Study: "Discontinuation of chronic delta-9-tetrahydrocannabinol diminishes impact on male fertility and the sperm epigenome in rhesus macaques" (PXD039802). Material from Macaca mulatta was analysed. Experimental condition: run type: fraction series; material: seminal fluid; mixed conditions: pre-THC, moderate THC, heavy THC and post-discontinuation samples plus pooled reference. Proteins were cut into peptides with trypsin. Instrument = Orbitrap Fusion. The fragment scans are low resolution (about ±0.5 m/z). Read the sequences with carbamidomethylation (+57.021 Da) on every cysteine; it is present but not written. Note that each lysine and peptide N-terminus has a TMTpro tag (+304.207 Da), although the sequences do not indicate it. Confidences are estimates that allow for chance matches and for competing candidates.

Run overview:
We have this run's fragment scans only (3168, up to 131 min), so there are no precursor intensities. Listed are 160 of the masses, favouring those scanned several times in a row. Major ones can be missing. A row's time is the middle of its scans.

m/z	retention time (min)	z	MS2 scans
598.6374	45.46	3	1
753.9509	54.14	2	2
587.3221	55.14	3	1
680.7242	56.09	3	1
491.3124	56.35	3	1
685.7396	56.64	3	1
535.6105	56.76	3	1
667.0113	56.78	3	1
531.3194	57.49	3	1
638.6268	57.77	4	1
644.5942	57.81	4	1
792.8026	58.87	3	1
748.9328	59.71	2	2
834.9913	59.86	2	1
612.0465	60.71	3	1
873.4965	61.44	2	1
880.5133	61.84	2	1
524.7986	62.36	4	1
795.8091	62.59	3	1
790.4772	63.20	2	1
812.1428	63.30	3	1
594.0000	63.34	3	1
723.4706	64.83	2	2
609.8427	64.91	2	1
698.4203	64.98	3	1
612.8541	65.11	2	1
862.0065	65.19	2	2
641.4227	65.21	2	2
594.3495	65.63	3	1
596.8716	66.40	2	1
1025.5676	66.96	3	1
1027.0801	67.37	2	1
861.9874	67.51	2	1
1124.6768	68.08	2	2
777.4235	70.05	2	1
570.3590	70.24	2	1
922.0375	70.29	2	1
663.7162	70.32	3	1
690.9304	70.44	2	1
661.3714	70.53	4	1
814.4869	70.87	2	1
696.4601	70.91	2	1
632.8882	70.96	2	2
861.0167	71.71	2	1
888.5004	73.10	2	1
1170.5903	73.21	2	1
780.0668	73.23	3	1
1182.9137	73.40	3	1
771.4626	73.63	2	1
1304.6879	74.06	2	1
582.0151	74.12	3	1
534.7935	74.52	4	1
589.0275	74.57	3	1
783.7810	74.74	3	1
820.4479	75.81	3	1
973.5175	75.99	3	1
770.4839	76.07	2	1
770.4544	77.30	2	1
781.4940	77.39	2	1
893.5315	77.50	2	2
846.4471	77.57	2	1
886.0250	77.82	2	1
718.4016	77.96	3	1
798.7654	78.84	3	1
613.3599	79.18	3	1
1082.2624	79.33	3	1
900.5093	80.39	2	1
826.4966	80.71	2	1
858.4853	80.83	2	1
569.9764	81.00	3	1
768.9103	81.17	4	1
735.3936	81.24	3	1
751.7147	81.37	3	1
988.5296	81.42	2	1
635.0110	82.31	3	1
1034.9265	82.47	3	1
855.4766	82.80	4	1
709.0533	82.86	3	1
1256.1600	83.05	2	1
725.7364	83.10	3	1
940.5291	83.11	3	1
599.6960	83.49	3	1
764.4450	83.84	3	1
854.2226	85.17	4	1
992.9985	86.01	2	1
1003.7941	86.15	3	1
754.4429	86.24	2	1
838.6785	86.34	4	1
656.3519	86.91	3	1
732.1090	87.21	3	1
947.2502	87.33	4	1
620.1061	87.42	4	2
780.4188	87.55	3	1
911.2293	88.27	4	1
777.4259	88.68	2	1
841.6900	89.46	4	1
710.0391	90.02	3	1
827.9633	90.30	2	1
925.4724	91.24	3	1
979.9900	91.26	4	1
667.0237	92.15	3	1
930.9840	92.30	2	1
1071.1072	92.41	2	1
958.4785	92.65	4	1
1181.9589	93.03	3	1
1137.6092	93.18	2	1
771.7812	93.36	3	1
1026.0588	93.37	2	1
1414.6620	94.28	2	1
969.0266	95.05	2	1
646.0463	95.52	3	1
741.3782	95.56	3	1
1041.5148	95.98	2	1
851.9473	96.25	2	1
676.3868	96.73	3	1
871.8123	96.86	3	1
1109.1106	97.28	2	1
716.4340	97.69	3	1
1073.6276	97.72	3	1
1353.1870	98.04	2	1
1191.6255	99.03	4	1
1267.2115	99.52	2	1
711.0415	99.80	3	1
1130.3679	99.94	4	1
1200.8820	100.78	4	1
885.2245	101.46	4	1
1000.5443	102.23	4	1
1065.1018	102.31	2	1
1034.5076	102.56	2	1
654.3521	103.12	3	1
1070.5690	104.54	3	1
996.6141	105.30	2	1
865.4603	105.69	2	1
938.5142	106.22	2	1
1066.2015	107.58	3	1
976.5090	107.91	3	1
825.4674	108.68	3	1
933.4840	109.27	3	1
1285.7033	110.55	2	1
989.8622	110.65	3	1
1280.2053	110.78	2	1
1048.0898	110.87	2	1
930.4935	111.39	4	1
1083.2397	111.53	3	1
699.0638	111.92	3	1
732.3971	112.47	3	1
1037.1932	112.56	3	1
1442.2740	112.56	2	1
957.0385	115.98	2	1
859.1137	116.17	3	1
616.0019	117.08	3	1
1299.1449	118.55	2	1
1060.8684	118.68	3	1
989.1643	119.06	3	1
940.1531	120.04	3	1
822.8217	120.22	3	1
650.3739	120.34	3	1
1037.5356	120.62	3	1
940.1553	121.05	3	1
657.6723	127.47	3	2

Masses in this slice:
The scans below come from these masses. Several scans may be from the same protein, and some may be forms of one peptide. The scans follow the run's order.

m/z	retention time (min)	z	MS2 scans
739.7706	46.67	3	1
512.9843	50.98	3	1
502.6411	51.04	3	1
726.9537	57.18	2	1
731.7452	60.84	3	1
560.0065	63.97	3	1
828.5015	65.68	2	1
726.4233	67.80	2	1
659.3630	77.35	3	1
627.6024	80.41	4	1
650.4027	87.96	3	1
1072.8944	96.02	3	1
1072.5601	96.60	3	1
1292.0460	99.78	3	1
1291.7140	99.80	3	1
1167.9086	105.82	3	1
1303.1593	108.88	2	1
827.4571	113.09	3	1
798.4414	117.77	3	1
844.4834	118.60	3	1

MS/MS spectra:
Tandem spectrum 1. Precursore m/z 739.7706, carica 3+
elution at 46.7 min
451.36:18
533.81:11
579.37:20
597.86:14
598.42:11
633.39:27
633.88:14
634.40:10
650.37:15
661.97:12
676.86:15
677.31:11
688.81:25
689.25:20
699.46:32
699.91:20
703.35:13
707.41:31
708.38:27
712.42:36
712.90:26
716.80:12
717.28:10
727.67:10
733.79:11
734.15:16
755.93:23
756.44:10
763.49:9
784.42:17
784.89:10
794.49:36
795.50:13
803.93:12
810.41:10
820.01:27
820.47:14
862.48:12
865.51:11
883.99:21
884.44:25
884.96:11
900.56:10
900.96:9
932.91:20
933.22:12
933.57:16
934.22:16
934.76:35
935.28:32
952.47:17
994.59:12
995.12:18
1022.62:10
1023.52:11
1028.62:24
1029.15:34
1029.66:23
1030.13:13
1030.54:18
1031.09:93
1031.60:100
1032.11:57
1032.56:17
Proposed peptide: IPFAKTGEGEQK
Confidence: 0.40
Source protein: Tudor domain-containing protein 6 (TDRD6, F7GTW6), if the peptide is right
Fragment matches:
- 451.36: y1
- 579.37: y2
- 633.88: b6^2+
- 820.01: b10^2+
- 883.99: b11^2+
- 900.56: y11^2+

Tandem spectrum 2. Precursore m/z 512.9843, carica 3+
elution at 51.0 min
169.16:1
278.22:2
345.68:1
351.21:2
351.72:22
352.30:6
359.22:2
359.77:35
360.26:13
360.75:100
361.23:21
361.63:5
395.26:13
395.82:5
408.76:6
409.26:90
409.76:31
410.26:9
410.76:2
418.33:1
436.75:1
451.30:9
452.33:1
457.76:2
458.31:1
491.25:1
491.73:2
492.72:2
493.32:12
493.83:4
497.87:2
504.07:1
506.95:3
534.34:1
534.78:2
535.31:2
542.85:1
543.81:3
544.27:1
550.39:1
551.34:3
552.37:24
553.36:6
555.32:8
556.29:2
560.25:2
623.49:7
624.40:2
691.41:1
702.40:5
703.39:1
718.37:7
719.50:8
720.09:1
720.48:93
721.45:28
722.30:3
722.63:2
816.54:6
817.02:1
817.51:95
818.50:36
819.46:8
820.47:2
Proposed peptide: LHYVPATK
Confidence: 0.99
Source protein: Amine oxidase (IL4I1, F6PJF4)
Fragment matches:
- 351.72: y4-H2O^2+
- 359.77: b3^2+
- 360.75: y4^2+
- 409.26: b4^2+
- 451.30: y1
- 452.33: y1 M+1
- 493.32: b6^2+
- 534.78: b7-H2O^2+
- 543.81: b7^2+
- 551.34: y7-H2O^2+
- 552.37: y2
- 553.36: y2 M+1
- 555.32: b2
- 556.29: b2 M+1
- 560.25: y7^2+
- 623.49: y3
- 624.40: y3 M+1
- 702.40: y4-H2O
- 703.39: y4-H2O M+1
- 718.37: b3
- 720.48: y4
- 721.45: y4 M+1
- 817.51: b4
- 818.50: b4 M+1

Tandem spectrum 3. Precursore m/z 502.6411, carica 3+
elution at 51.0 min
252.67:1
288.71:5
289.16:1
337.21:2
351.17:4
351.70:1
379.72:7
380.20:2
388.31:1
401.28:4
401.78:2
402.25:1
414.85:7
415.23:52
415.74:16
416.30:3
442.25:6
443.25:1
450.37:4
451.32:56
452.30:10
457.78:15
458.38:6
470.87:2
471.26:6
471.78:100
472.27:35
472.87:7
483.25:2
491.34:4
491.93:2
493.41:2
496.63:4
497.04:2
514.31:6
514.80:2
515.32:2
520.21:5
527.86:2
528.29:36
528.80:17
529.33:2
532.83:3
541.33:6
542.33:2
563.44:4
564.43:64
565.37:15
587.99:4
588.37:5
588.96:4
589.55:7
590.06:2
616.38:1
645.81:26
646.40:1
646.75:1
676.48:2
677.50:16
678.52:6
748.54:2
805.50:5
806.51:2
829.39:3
Proposed peptide: HVCGALLK
Confidence: 0.99
Source protein: Afamin (AFM, A0A5F7ZHW4)
Fragment matches:
- 351.17: b3^2+
- 379.72: b4^2+
- 415.23: b5^2+
- 442.25: b1
- 443.25: b1 M+1
- 451.32: y1
- 452.30: y1 M+1
- 471.78: b6^2+
- 483.25: y6^2+
- 528.29: b7^2+
- 532.83: y7^2+
- 541.33: b2
- 542.33: b2 M+1
- 564.43: y2
- 565.37: y2 M+1
- 677.50: y3
- 678.52: y3 M+1
- 748.54: y4
- 805.50: y5
- 806.51: y5 M+1
- 829.39: b5

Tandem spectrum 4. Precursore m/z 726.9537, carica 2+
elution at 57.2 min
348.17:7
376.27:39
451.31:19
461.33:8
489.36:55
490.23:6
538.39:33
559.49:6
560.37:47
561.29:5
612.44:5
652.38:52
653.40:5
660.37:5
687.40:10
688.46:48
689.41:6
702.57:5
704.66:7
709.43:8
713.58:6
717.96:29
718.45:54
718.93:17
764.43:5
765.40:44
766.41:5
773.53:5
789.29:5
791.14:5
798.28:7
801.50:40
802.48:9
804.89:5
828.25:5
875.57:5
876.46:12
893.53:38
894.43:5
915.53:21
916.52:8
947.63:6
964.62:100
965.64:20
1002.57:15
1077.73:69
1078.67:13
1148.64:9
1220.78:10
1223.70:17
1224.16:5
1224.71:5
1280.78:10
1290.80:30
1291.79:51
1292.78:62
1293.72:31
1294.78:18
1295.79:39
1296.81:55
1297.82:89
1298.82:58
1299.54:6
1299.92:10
Proposed peptide: AIAQLNSK
Confidence: 0.99
Source protein: Neprilysin (MME, F7H3Y6)
Fragment matches:
- 348.17: a1
- 376.27: b1
- 451.31: y1
- 461.33: a2
- 489.36: b2
- 490.23: b2 M+1
- 538.39: y2
- 560.37: b3
- 561.29: b3 M+1
- 652.38: y3
- 653.40: y3 M+1
- 660.37: a4
- 688.46: b4
- 689.41: b4 M+1
- 717.96: precursor-H2O^2+
- 765.40: y4
- 766.41: y4 M+1
- 773.53: a5
- 801.50: b5
- 802.48: b5 M+1
- 875.57: y5-H2O
- 876.46: y5-NH3
- 893.53: y5
- 894.43: y5 M+1
- 915.53: b6
- 916.52: b6 M+1
- 947.63: y6-NH3
- 964.62: y6
- 965.64: y6 M+1
- 1002.57: b7
- 1077.73: y7
- 1078.67: y7 M+1

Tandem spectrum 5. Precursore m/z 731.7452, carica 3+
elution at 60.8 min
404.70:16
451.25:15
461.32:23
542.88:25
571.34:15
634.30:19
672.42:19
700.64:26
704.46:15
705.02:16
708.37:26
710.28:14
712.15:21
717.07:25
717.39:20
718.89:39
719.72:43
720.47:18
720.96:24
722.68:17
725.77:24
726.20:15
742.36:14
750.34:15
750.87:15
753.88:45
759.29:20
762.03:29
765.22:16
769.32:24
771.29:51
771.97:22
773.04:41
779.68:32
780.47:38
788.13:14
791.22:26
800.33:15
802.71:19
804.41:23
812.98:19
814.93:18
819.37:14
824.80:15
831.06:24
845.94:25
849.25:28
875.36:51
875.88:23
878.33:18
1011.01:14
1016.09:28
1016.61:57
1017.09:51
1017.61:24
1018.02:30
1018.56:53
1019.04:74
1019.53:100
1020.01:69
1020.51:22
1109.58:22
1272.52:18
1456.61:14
Proposed peptide: KALYGTTSETATWR
Confidence: 0.99
Source protein: Neprilysin (MME, F7H3Y6)
Fragment matches:
- 404.70: b2^2+
- 461.32: b3^2+
- 542.88: b4^2+
- 571.34: b5^2+
- 634.30: y5
- 672.42: b7^2+
- 725.77: precursor-H2O^3+
- 780.47: b9^2+ or a2
- 831.06: b10^2+
- 1109.58: y10
- 1272.52: y11
- 1456.61: y13

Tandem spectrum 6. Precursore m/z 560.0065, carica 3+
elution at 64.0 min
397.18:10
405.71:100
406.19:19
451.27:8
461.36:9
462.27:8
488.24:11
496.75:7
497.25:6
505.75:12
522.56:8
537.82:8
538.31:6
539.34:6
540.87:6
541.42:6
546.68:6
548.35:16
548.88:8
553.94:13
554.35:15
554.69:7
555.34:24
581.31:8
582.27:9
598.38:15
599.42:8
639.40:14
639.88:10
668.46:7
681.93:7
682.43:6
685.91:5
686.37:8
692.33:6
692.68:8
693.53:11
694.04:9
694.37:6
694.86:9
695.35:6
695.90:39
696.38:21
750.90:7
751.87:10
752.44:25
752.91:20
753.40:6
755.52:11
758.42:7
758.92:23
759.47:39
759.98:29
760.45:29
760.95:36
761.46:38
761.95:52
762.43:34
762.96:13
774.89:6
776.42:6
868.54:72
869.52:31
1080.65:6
Proposed peptide: RHPDLSIPGLLR
Confidence: 0.99
Source protein: Afamin (AFM, A0A5F7ZHW4)
Fragment matches:
- 405.71: b4^2+
- 461.36: b1
- 505.75: b6^2+
- 538.31: y5-NH3
- 540.87: y10^2+
- 555.34: y5
- 581.31: b2-NH3
- 598.38: b2
- 639.40: b9^2+
- 668.46: y6
- 695.35: b3
- 695.90: b10^2+
- 752.44: b11^2+
- 755.52: y7
- 868.54: y8
- 869.52: y8 M+1
- 1080.65: y10

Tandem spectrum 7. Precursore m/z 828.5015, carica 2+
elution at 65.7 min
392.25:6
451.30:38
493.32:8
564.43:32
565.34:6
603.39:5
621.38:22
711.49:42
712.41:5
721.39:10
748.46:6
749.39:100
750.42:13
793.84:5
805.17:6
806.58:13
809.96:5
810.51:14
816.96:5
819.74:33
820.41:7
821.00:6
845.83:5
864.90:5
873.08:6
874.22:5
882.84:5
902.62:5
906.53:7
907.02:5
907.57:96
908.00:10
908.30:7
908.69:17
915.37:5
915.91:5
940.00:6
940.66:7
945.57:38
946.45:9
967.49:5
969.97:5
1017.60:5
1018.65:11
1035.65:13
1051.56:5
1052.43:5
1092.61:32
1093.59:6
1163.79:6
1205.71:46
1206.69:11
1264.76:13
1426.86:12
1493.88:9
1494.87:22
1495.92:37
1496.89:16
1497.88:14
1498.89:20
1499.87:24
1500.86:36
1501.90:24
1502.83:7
Proposed peptide: STQQPVFLK
Confidence: 0.99
Source protein: Cation-independent mannose-6-phosphate receptor (IGF2R, F6RDI1)
Fragment matches:
- 392.25: b1
- 451.30: y1
- 493.32: b2
- 564.43: y2
- 565.34: y2 M+1
- 603.39: b3-H2O
- 621.38: b3
- 711.49: y3
- 712.41: y3 M+1
- 721.39: a4
- 749.39: b4
- 750.42: b4 M+1
- 810.51: y4
- 819.74: precursor-H2O^2+
- 907.57: y5
- 945.57: b6
- 946.45: b6 M+1
- 1017.60: y6-H2O
- 1018.65: y6-NH3
- 1035.65: y6
- 1092.61: b7
- 1093.59: b7 M+1
- 1163.79: y7
- 1205.71: b8
- 1206.69: b8 M+1
- 1264.76: y8

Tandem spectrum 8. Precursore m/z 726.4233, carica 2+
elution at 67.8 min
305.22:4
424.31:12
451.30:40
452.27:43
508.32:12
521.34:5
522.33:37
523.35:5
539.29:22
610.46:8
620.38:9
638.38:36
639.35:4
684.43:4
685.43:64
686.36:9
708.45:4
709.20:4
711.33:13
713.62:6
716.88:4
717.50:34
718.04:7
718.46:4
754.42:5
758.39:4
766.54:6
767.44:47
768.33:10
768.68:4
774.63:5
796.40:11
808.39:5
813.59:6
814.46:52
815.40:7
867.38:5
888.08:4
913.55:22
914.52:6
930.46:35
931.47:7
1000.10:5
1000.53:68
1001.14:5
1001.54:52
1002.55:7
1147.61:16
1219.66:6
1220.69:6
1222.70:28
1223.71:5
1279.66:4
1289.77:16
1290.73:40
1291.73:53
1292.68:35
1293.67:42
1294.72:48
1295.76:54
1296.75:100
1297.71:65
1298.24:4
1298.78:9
Proposed peptide: FSVEYAK
Confidence: 0.99
Source protein: Alpha-2-HS-glycoprotein (EGK_11811, G7MJ30)
Fragment matches:
- 424.31: a1
- 451.30: y1
- 452.27: b1
- 521.34: b2-H2O
- 522.33: y2
- 523.35: y2 M+1
- 539.29: b2
- 610.46: a3
- 620.38: b3-H2O
- 638.38: b3
- 639.35: b3 M+1
- 685.43: y3
- 686.36: y3 M+1
- 717.50: precursor-H2O^2+
- 767.44: b4
- 768.33: b4 M+1
- 796.40: y4-H2O
- 814.46: y4
- 815.40: y4 M+1
- 913.55: y5
- 914.52: y5 M+1
- 930.46: b5
- 931.47: b5 M+1
- 1000.53: y6

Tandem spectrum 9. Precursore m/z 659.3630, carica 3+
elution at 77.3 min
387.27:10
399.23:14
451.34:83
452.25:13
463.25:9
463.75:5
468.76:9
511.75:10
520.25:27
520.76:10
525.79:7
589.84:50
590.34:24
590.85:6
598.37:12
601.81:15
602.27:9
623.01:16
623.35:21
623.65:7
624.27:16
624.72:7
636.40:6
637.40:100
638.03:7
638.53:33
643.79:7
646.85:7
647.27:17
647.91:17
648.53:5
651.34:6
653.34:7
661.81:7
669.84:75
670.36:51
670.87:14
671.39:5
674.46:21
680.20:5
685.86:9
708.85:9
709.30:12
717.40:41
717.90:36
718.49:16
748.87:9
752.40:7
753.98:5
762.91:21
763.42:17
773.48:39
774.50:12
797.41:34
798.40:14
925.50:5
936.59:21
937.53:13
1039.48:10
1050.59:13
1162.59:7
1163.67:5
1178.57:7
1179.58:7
Proposed peptide: AGLQVYNQCWK as its M+1 isotope
Confidence: 0.90
Alternatives: FVVM[+15.9949]EINNEEK, 0.05
More than one sequence is compatible with the scan.
Source protein: CD59 glycoprotein (C14H11orf91, A0A5F8AJX4)
Fragment matches, assuming the first:
- 387.27: b5^2+
- 399.23: y3^2+
- 451.34: y1
- 452.25: y1 M+1
- 463.25: y4^2+
- 468.76: b6^2+
- 520.25: y5^2+
- 525.79: b7^2+
- 589.84: b8^2+
- 601.81: y6^2+
- 637.40: y2
- 651.34: y7^2+
- 669.84: b9^2+
- 674.46: b4
- 753.98: b10-H2O^2+
- 762.91: b10^2+
- 773.48: b5
- 774.50: b5 M+1
- 797.41: y3
- 798.40: y3 M+1
- 925.50: y4
- 936.59: b6
- 937.53: b6 M+1
- 1039.48: y5
- 1050.59: b7
- 1178.57: b8
- 1179.58: b8 M+1

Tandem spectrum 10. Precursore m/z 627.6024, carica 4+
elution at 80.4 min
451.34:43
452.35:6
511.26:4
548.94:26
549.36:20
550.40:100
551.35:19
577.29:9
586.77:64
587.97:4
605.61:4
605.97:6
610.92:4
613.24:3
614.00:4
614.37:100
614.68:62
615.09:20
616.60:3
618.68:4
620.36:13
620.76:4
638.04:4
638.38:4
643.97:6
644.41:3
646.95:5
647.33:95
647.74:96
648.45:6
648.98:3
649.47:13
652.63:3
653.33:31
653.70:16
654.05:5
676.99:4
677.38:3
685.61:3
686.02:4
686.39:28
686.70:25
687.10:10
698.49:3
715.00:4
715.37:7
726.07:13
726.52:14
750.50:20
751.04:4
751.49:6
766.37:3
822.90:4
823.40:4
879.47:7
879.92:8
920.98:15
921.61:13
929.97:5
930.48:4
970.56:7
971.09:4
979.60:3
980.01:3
Proposed peptide: GHFQNTEFHELITVVK
Confidence: 0.90
Source protein: Serine hydrolase RBBP9 (RBBP9, A0A1D5QWQ3)
Fragment matches:
- 451.34: y1
- 452.35: y1 M+1
- 550.40: y2
- 551.35: y2 M+1
- 586.77: b12^3+
- 620.36: b13^3+
- 649.47: y3
- 653.33: b14^3+
- 686.39: y9-H2O^2+ or b15^3+
- 750.50: y4
- 920.98: b13-H2O^2+

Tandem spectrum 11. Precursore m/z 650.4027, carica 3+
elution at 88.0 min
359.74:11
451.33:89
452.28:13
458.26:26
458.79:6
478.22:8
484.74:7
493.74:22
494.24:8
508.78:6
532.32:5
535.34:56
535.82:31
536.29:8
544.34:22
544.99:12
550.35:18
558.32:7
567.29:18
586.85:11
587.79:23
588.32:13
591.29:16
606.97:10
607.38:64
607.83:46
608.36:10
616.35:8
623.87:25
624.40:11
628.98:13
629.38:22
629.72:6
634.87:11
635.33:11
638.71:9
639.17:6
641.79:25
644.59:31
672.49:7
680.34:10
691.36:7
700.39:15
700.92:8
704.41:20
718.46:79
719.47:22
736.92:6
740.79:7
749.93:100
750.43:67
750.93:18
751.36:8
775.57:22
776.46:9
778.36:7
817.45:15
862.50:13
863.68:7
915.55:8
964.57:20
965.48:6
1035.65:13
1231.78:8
Proposed peptide: ADVVLLTASGPAVK
Confidence: 0.99
Source protein: Amine oxidase (IL4I1, F6PJF4)
Fragment matches:
- 359.74: y4^2+
- 451.33: y1
- 452.28: y1 M+1
- 458.26: y7-H2O^2+ or b6^2+
- 532.32: y2-H2O
- 535.34: b8-H2O^2+
- 544.34: b8^2+
- 550.35: y2
- 587.79: b9^2+
- 607.38: b10-H2O^2+
- 616.35: b10^2+
- 644.59: precursor-H2O^3+
- 680.34: y11^2+
- 691.36: b12-H2O^2+
- 700.39: b12^2+ or y4-H2O
- 718.46: y4
- 719.47: y4 M+1
- 749.93: b13^2+
- 775.57: y5
- 776.46: y5 M+1
- 862.50: y6
- 863.68: y6 M+1
- 915.55: b6
- 1231.78: b10

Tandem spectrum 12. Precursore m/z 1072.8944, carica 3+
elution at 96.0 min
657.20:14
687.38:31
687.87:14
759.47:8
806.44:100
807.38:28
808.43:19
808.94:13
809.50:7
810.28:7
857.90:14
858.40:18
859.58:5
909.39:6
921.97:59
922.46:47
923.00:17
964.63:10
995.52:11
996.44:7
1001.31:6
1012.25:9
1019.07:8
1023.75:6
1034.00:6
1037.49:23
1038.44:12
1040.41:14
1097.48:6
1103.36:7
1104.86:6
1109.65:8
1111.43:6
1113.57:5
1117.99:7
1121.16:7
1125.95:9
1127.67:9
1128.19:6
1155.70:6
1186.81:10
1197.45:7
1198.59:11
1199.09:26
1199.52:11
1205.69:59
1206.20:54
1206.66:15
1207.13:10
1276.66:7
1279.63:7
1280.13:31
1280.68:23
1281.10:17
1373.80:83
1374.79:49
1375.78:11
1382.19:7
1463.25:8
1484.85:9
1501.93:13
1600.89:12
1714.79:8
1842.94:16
Proposed peptide: WAEDPHSQGGFVVQPPALWQTEK as its M+1 isotope
Confidence: 0.85
Source protein: Amine oxidase (IL4I1, F6PJF4)
Fragment matches:
- 687.38: y9^2+
- 806.44: b4
- 807.38: b4 M+1
- 858.40: b13^2+
- 909.39: y22^3+
- 921.97: b14^2+
- 995.52: y5
- 996.44: y5 M+1
- 1019.07: b16^2+
- 1040.41: b6
- 1109.65: b7-H2O
- 1127.67: b7
- 1205.69: y19^2+
- 1276.66: y8
- 1373.80: y9
- 1374.79: y9 M+1
- 1484.85: y10-NH3
- 1501.93: y10
- 1600.89: y11
- 1714.79: b13
- 1842.94: b14

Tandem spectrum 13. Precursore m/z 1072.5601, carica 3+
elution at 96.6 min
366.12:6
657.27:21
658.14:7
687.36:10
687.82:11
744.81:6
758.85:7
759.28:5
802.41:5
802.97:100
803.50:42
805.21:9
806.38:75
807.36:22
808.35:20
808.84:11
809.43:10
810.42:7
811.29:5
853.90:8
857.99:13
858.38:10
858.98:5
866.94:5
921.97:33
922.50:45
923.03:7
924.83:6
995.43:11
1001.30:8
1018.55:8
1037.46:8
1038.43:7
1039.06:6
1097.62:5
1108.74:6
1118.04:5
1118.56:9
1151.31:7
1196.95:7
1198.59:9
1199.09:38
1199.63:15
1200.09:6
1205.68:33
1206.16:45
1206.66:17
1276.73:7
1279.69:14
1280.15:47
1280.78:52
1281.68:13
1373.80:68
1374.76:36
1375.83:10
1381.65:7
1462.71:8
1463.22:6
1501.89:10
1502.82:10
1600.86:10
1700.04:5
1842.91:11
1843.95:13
Proposed peptide: WAEDPHSQGGFVVQPPALWQTEK
Confidence: 0.99
Source protein: Amine oxidase (IL4I1, F6PJF4)
Fragment matches:
- 657.27: b9^2+
- 687.82: y9^2+
- 758.85: b11^2+
- 806.38: b4
- 807.36: b4 M+1
- 808.84: b12^2+
- 857.99: b13^2+
- 921.97: b14^2+
- 995.43: y5
- 1108.74: y6
- 1205.68: y19^2+
- 1276.73: y8
- 1373.80: y9
- 1374.76: y9 M+1
- 1501.89: y10
- 1502.82: y10 M+1
- 1600.86: y11
- 1700.04: y12
- 1842.91: b14
- 1843.95: b14 M+1

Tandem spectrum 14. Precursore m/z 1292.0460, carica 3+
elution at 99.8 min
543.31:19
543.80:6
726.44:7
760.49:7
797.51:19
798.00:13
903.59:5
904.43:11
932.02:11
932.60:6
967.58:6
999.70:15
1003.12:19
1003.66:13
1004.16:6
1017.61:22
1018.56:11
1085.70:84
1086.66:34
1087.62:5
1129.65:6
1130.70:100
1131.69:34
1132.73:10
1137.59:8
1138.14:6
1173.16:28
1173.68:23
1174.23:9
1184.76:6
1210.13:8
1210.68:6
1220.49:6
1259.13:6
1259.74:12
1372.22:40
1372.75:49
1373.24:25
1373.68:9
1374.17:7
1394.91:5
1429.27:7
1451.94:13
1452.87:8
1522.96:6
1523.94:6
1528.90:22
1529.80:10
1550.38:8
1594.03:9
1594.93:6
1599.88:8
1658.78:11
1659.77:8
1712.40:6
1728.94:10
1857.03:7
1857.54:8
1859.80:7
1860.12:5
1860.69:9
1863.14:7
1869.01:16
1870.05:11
Proposed peptide: LTAGLGSLIPEGDAGPDAAGPDAAGPLVPGRPQVK as its M+1 isotope
Confidence: 0.35
Source protein: Carboxypeptidase D (CPD, A0A1D5QF46), if the peptide is right
Fragment matches:
- 543.31: y7^2+
- 726.44: y11^2+
- 760.49: b5
- 797.51: y13^2+
- 903.59: y15^2+
- 904.43: b7
- 932.02: y16^2+
- 967.58: y17^2+
- 999.70: b8-H2O
- 1003.12: y18^2+
- 1017.61: b8
- 1018.56: b8 M+1
- 1085.70: y7
- 1086.66: y7 M+1
- 1130.70: b9
- 1131.69: b9 M+1
- 1137.59: y21^2+
- 1173.16: y22^2+
- 1184.76: y8
- 1259.13: y24^2+
- 1372.22: y26^2+
- 1394.91: y10
- 1451.94: y11
- 1452.87: y11 M+1
- 1522.96: y12
- 1523.94: y12 M+1
- 1528.90: b13
- 1529.80: b13 M+1
- 1594.03: y13
- 1594.93: y13 M+1
- 1599.88: b14
- 1712.40: b34^2+
- 1863.14: y16
- 1869.01: b17
- 1870.05: b17 M+1

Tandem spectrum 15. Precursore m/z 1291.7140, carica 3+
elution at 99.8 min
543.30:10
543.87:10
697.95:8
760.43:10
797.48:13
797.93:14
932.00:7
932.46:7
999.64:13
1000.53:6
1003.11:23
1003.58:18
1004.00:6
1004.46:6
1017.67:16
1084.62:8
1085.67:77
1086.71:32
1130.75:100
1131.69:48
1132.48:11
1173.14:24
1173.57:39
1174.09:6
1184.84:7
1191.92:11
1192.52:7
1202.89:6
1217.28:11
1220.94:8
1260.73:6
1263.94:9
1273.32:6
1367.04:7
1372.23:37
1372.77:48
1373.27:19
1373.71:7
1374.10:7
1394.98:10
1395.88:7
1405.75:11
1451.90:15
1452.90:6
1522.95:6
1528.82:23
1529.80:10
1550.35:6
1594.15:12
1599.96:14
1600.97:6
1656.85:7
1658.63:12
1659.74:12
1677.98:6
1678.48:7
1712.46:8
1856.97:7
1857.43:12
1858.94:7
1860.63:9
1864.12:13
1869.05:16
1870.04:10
Proposed peptide: LTAGLGSLIPEGDAGPDAAGPDAAGPLVPGRPQVK
Confidence: 0.90
Source protein: Carboxypeptidase D (CPD, A0A1D5QF46)
Fragment matches:
- 543.30: y7^2+
- 697.95: y10^2+
- 760.43: b5
- 797.48: y13^2+
- 932.00: y16^2+
- 999.64: b8-H2O
- 1000.53: b8-H2O M+1
- 1003.11: y18^2+
- 1017.67: b8
- 1085.67: y7
- 1086.71: y7 M+1
- 1130.75: b9
- 1131.69: b9 M+1
- 1173.57: y22^2+
- 1184.84: y8
- 1202.89: b24-H2O^2+
- 1372.23: y26^2+
- 1394.98: y10 or b28^2+
- 1451.90: y11
- 1452.90: y11 M+1
- 1522.95: y12
- 1528.82: b13 or y29^2+
- 1594.15: y13
- 1599.96: b14
- 1600.97: b14 M+1
- 1656.85: b15
- 1677.98: y33^2+
- 1869.05: b17
- 1870.04: b17 M+1

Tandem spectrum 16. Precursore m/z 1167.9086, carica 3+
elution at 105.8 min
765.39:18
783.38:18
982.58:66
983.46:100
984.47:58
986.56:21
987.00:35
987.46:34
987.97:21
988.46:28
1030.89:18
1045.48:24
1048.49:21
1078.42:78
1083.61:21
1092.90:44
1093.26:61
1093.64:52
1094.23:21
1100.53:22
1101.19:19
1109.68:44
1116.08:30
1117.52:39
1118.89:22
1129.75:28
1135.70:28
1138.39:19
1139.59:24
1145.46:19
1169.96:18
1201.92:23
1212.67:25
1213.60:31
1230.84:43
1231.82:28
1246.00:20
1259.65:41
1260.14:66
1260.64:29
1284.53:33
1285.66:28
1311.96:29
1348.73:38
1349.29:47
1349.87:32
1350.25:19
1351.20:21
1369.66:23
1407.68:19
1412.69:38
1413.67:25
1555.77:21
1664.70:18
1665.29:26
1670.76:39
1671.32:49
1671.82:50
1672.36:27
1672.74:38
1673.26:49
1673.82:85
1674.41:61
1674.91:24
Proposed peptide: STVYCNAIAQGGEKEWDFAWEQFR as its M+1 isotope
Confidence: 0.45
Alternatives: STVYCNAIAQ[+0.9840]GGEKEWDFAWEQFR, 0.10; STVYCNAIAQGGEKEWDFAWEQ[+0.9840]FR, 0.10
Source protein: Aminopeptidase (ANPEP, F6VKN1), if the peptide is right
Fragment matches, assuming the first:
- 765.39: y5
- 983.46: y7
- 984.47: y7 M+1
- 1045.48: y14^2+
- 1100.53: b7
- 1135.70: y16-H2O^2+
- 1213.60: b8
- 1259.65: b17^2+
- 1284.53: y9 or b9
- 1412.69: b10

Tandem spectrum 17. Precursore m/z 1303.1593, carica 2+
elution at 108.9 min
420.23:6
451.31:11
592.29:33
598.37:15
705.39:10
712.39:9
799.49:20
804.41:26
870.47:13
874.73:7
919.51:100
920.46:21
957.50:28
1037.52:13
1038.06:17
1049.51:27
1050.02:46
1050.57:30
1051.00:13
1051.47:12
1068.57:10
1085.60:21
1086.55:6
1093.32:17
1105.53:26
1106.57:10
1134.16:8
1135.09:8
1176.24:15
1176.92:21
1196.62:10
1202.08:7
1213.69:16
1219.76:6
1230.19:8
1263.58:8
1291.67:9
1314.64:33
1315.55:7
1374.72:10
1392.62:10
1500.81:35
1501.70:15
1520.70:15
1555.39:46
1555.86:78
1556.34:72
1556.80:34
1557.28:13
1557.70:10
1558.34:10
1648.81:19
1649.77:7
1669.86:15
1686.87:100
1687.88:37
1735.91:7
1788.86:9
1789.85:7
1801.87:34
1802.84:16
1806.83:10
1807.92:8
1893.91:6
Proposed peptide: DGDLVDWWTQQSASNFK
Confidence: 0.99
Source protein: Neprilysin (MME, F7H3Y6)
Fragment matches:
- 420.23: b1
- 451.31: y1
- 592.29: b3
- 598.37: y2
- 705.39: b4
- 712.39: y3
- 799.49: y4
- 804.41: b5
- 870.47: y5
- 919.51: b6
- 920.46: b6 M+1
- 957.50: y6
- 1068.57: y7-NH3
- 1085.60: y7
- 1086.55: y7 M+1
- 1105.53: b7
- 1106.57: b7 M+1
- 1196.62: y8-NH3
- 1213.69: y8
- 1291.67: b8
- 1314.64: y9
- 1315.55: y9 M+1
- 1374.72: b9-H2O
- 1392.62: b9
- 1500.81: y10
- 1501.70: y10 M+1
- 1520.70: b10
- 1648.81: b11
- 1649.77: b11 M+1
- 1669.86: y11-NH3
- 1686.87: y11
- 1687.88: y11 M+1
- 1735.91: b12
- 1788.86: b13-H2O
- 1801.87: y12
- 1802.84: y12 M+1
- 1806.83: b13
- 1807.92: b13 M+1
- 1893.91: b14

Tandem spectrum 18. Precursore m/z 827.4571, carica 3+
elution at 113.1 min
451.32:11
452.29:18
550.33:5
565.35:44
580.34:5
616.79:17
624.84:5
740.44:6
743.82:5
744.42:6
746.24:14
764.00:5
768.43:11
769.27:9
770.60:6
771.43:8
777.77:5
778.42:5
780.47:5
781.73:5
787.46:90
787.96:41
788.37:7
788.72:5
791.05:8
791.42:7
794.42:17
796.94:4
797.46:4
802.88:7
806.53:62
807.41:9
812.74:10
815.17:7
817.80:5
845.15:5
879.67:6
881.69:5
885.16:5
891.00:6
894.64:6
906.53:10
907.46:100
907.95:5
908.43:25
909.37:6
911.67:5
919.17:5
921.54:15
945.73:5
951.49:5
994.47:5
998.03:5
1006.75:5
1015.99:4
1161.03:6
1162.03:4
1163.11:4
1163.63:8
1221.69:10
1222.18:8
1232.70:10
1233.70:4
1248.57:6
Proposed peptide: ADVGFLPPFPTLDPEEK
Confidence: 0.99
Source protein: Afamin (AFM, A0A5F7ZHW4)
Fragment matches:
- 451.32: y1
- 580.34: y2
- 616.79: y8^2+
- 624.84: b9^2+
- 780.47: b12^2+
- 787.46: y11^2+
- 794.42: b5
- 806.53: y4
- 807.41: y4 M+1
- 907.46: b6
- 921.54: y5
- 1232.70: y8
- 1233.70: y8 M+1

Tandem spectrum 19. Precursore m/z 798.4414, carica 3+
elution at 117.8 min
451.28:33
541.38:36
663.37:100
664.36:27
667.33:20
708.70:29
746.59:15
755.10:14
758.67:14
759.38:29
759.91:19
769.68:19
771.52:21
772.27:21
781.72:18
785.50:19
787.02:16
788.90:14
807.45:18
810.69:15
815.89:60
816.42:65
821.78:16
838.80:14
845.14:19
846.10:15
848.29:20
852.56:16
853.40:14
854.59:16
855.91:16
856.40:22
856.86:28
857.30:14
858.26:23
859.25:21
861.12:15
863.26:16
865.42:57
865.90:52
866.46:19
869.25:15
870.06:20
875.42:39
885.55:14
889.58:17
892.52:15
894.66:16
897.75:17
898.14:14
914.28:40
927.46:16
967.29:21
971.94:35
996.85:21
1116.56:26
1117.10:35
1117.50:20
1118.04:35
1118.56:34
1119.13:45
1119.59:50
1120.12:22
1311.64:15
Proposed peptide: unknown

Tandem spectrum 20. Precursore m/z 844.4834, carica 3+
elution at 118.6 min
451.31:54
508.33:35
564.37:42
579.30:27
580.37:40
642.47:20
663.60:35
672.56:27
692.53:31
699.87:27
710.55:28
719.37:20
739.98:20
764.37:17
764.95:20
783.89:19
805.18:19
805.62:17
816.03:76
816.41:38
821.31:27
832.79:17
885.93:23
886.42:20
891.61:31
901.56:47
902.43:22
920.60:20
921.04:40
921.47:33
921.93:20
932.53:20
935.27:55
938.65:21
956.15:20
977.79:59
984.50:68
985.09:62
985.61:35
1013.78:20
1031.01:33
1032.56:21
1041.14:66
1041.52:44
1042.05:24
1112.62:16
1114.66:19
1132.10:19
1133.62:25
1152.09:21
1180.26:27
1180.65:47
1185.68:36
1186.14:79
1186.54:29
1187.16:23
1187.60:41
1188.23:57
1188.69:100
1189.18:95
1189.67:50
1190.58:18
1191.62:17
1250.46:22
Proposed peptide: YGNFDILRDELEVVLK
Confidence: 0.99
Source protein: Neprilysin (MME, F7H3Y6)
Fragment matches:
- 451.31: y1
- 564.37: y2
- 642.47: b8^2+
- 663.60: y3
- 699.87: b9^2+
- 764.37: b10^2+
- 816.03: y11^2+
- 821.31: b11^2+
- 885.93: b12^2+
- 891.61: y5
- 901.56: b5
- 902.43: b5 M+1
- 935.27: b13^2+
- 984.50: b14^2+
- 1041.14: b15^2+
- 1133.62: y7

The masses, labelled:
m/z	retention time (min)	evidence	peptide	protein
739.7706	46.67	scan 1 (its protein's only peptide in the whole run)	IPFAKTGEGEQK (only a guess)	TDRD6, if the peptide is right (rests on one peptide)
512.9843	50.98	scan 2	LHYVPATK	IL4I1
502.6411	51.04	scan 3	HVCGALLK	AFM
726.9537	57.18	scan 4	AIAQLNSK	MME
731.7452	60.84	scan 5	KALYGTTSETATWR	MME
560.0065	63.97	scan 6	RHPDLSIPGLLR	AFM
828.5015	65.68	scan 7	STQQPVFLK	IGF2R
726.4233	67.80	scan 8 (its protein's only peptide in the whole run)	FSVEYAK	Alpha-2-HS-glycoprotein (G7MJ30) (rests on one peptide)
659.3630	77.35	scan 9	AGLQVYNQCWK as its M+1 isotope	C14H11orf91
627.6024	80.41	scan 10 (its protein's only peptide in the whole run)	GHFQNTEFHELITVVK	RBBP9 (rests on one peptide)
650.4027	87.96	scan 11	ADVVLLTASGPAVK	IL4I1
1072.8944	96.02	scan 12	WAEDPHSQGGFVVQPPALWQTEK as its M+1 isotope	IL4I1
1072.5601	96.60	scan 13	WAEDPHSQGGFVVQPPALWQTEK	IL4I1
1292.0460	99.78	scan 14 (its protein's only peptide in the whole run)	LTAGLGSLIPEGDAGPDAAGPDAAGPLVPGRPQVK as its M+1 isotope (only a guess)	CPD, if the peptide is right (rests on one peptide)
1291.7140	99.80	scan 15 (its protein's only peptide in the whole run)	LTAGLGSLIPEGDAGPDAAGPDAAGPLVPGRPQVK	CPD (rests on one peptide)
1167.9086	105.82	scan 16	STVYCNAIAQGGEKEWDFAWEQFR as its M+1 isotope (only a guess)	ANPEP, if the peptide is right
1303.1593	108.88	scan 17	DGDLVDWWTQQSASNFK	MME
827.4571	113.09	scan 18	ADVGFLPPFPTLDPEEK	AFM
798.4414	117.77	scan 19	no label	-
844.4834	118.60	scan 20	YGNFDILRDELEVVLK	MME

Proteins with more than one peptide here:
- Scans 2, 11, 12 and 13: 3 peptides of Amine oxidase (IL4I1, F6PJF4). These scans cover residues 337-350, 369-376 and 466-488 of its 589 residues.
- Scans 3, 6 and 18: 3 peptides of Afamin (AFM, A0A5F7ZHW4). These scans cover residues 131-147, 222-229 and 361-372 of its 607 residues.
- Scans 4, 5, 17 and 20: 4 peptides of Neprilysin (MME, F7H3Y6). These scans cover residues 104-119, 187-194, 396-409 and 600-616 of its 750 residues.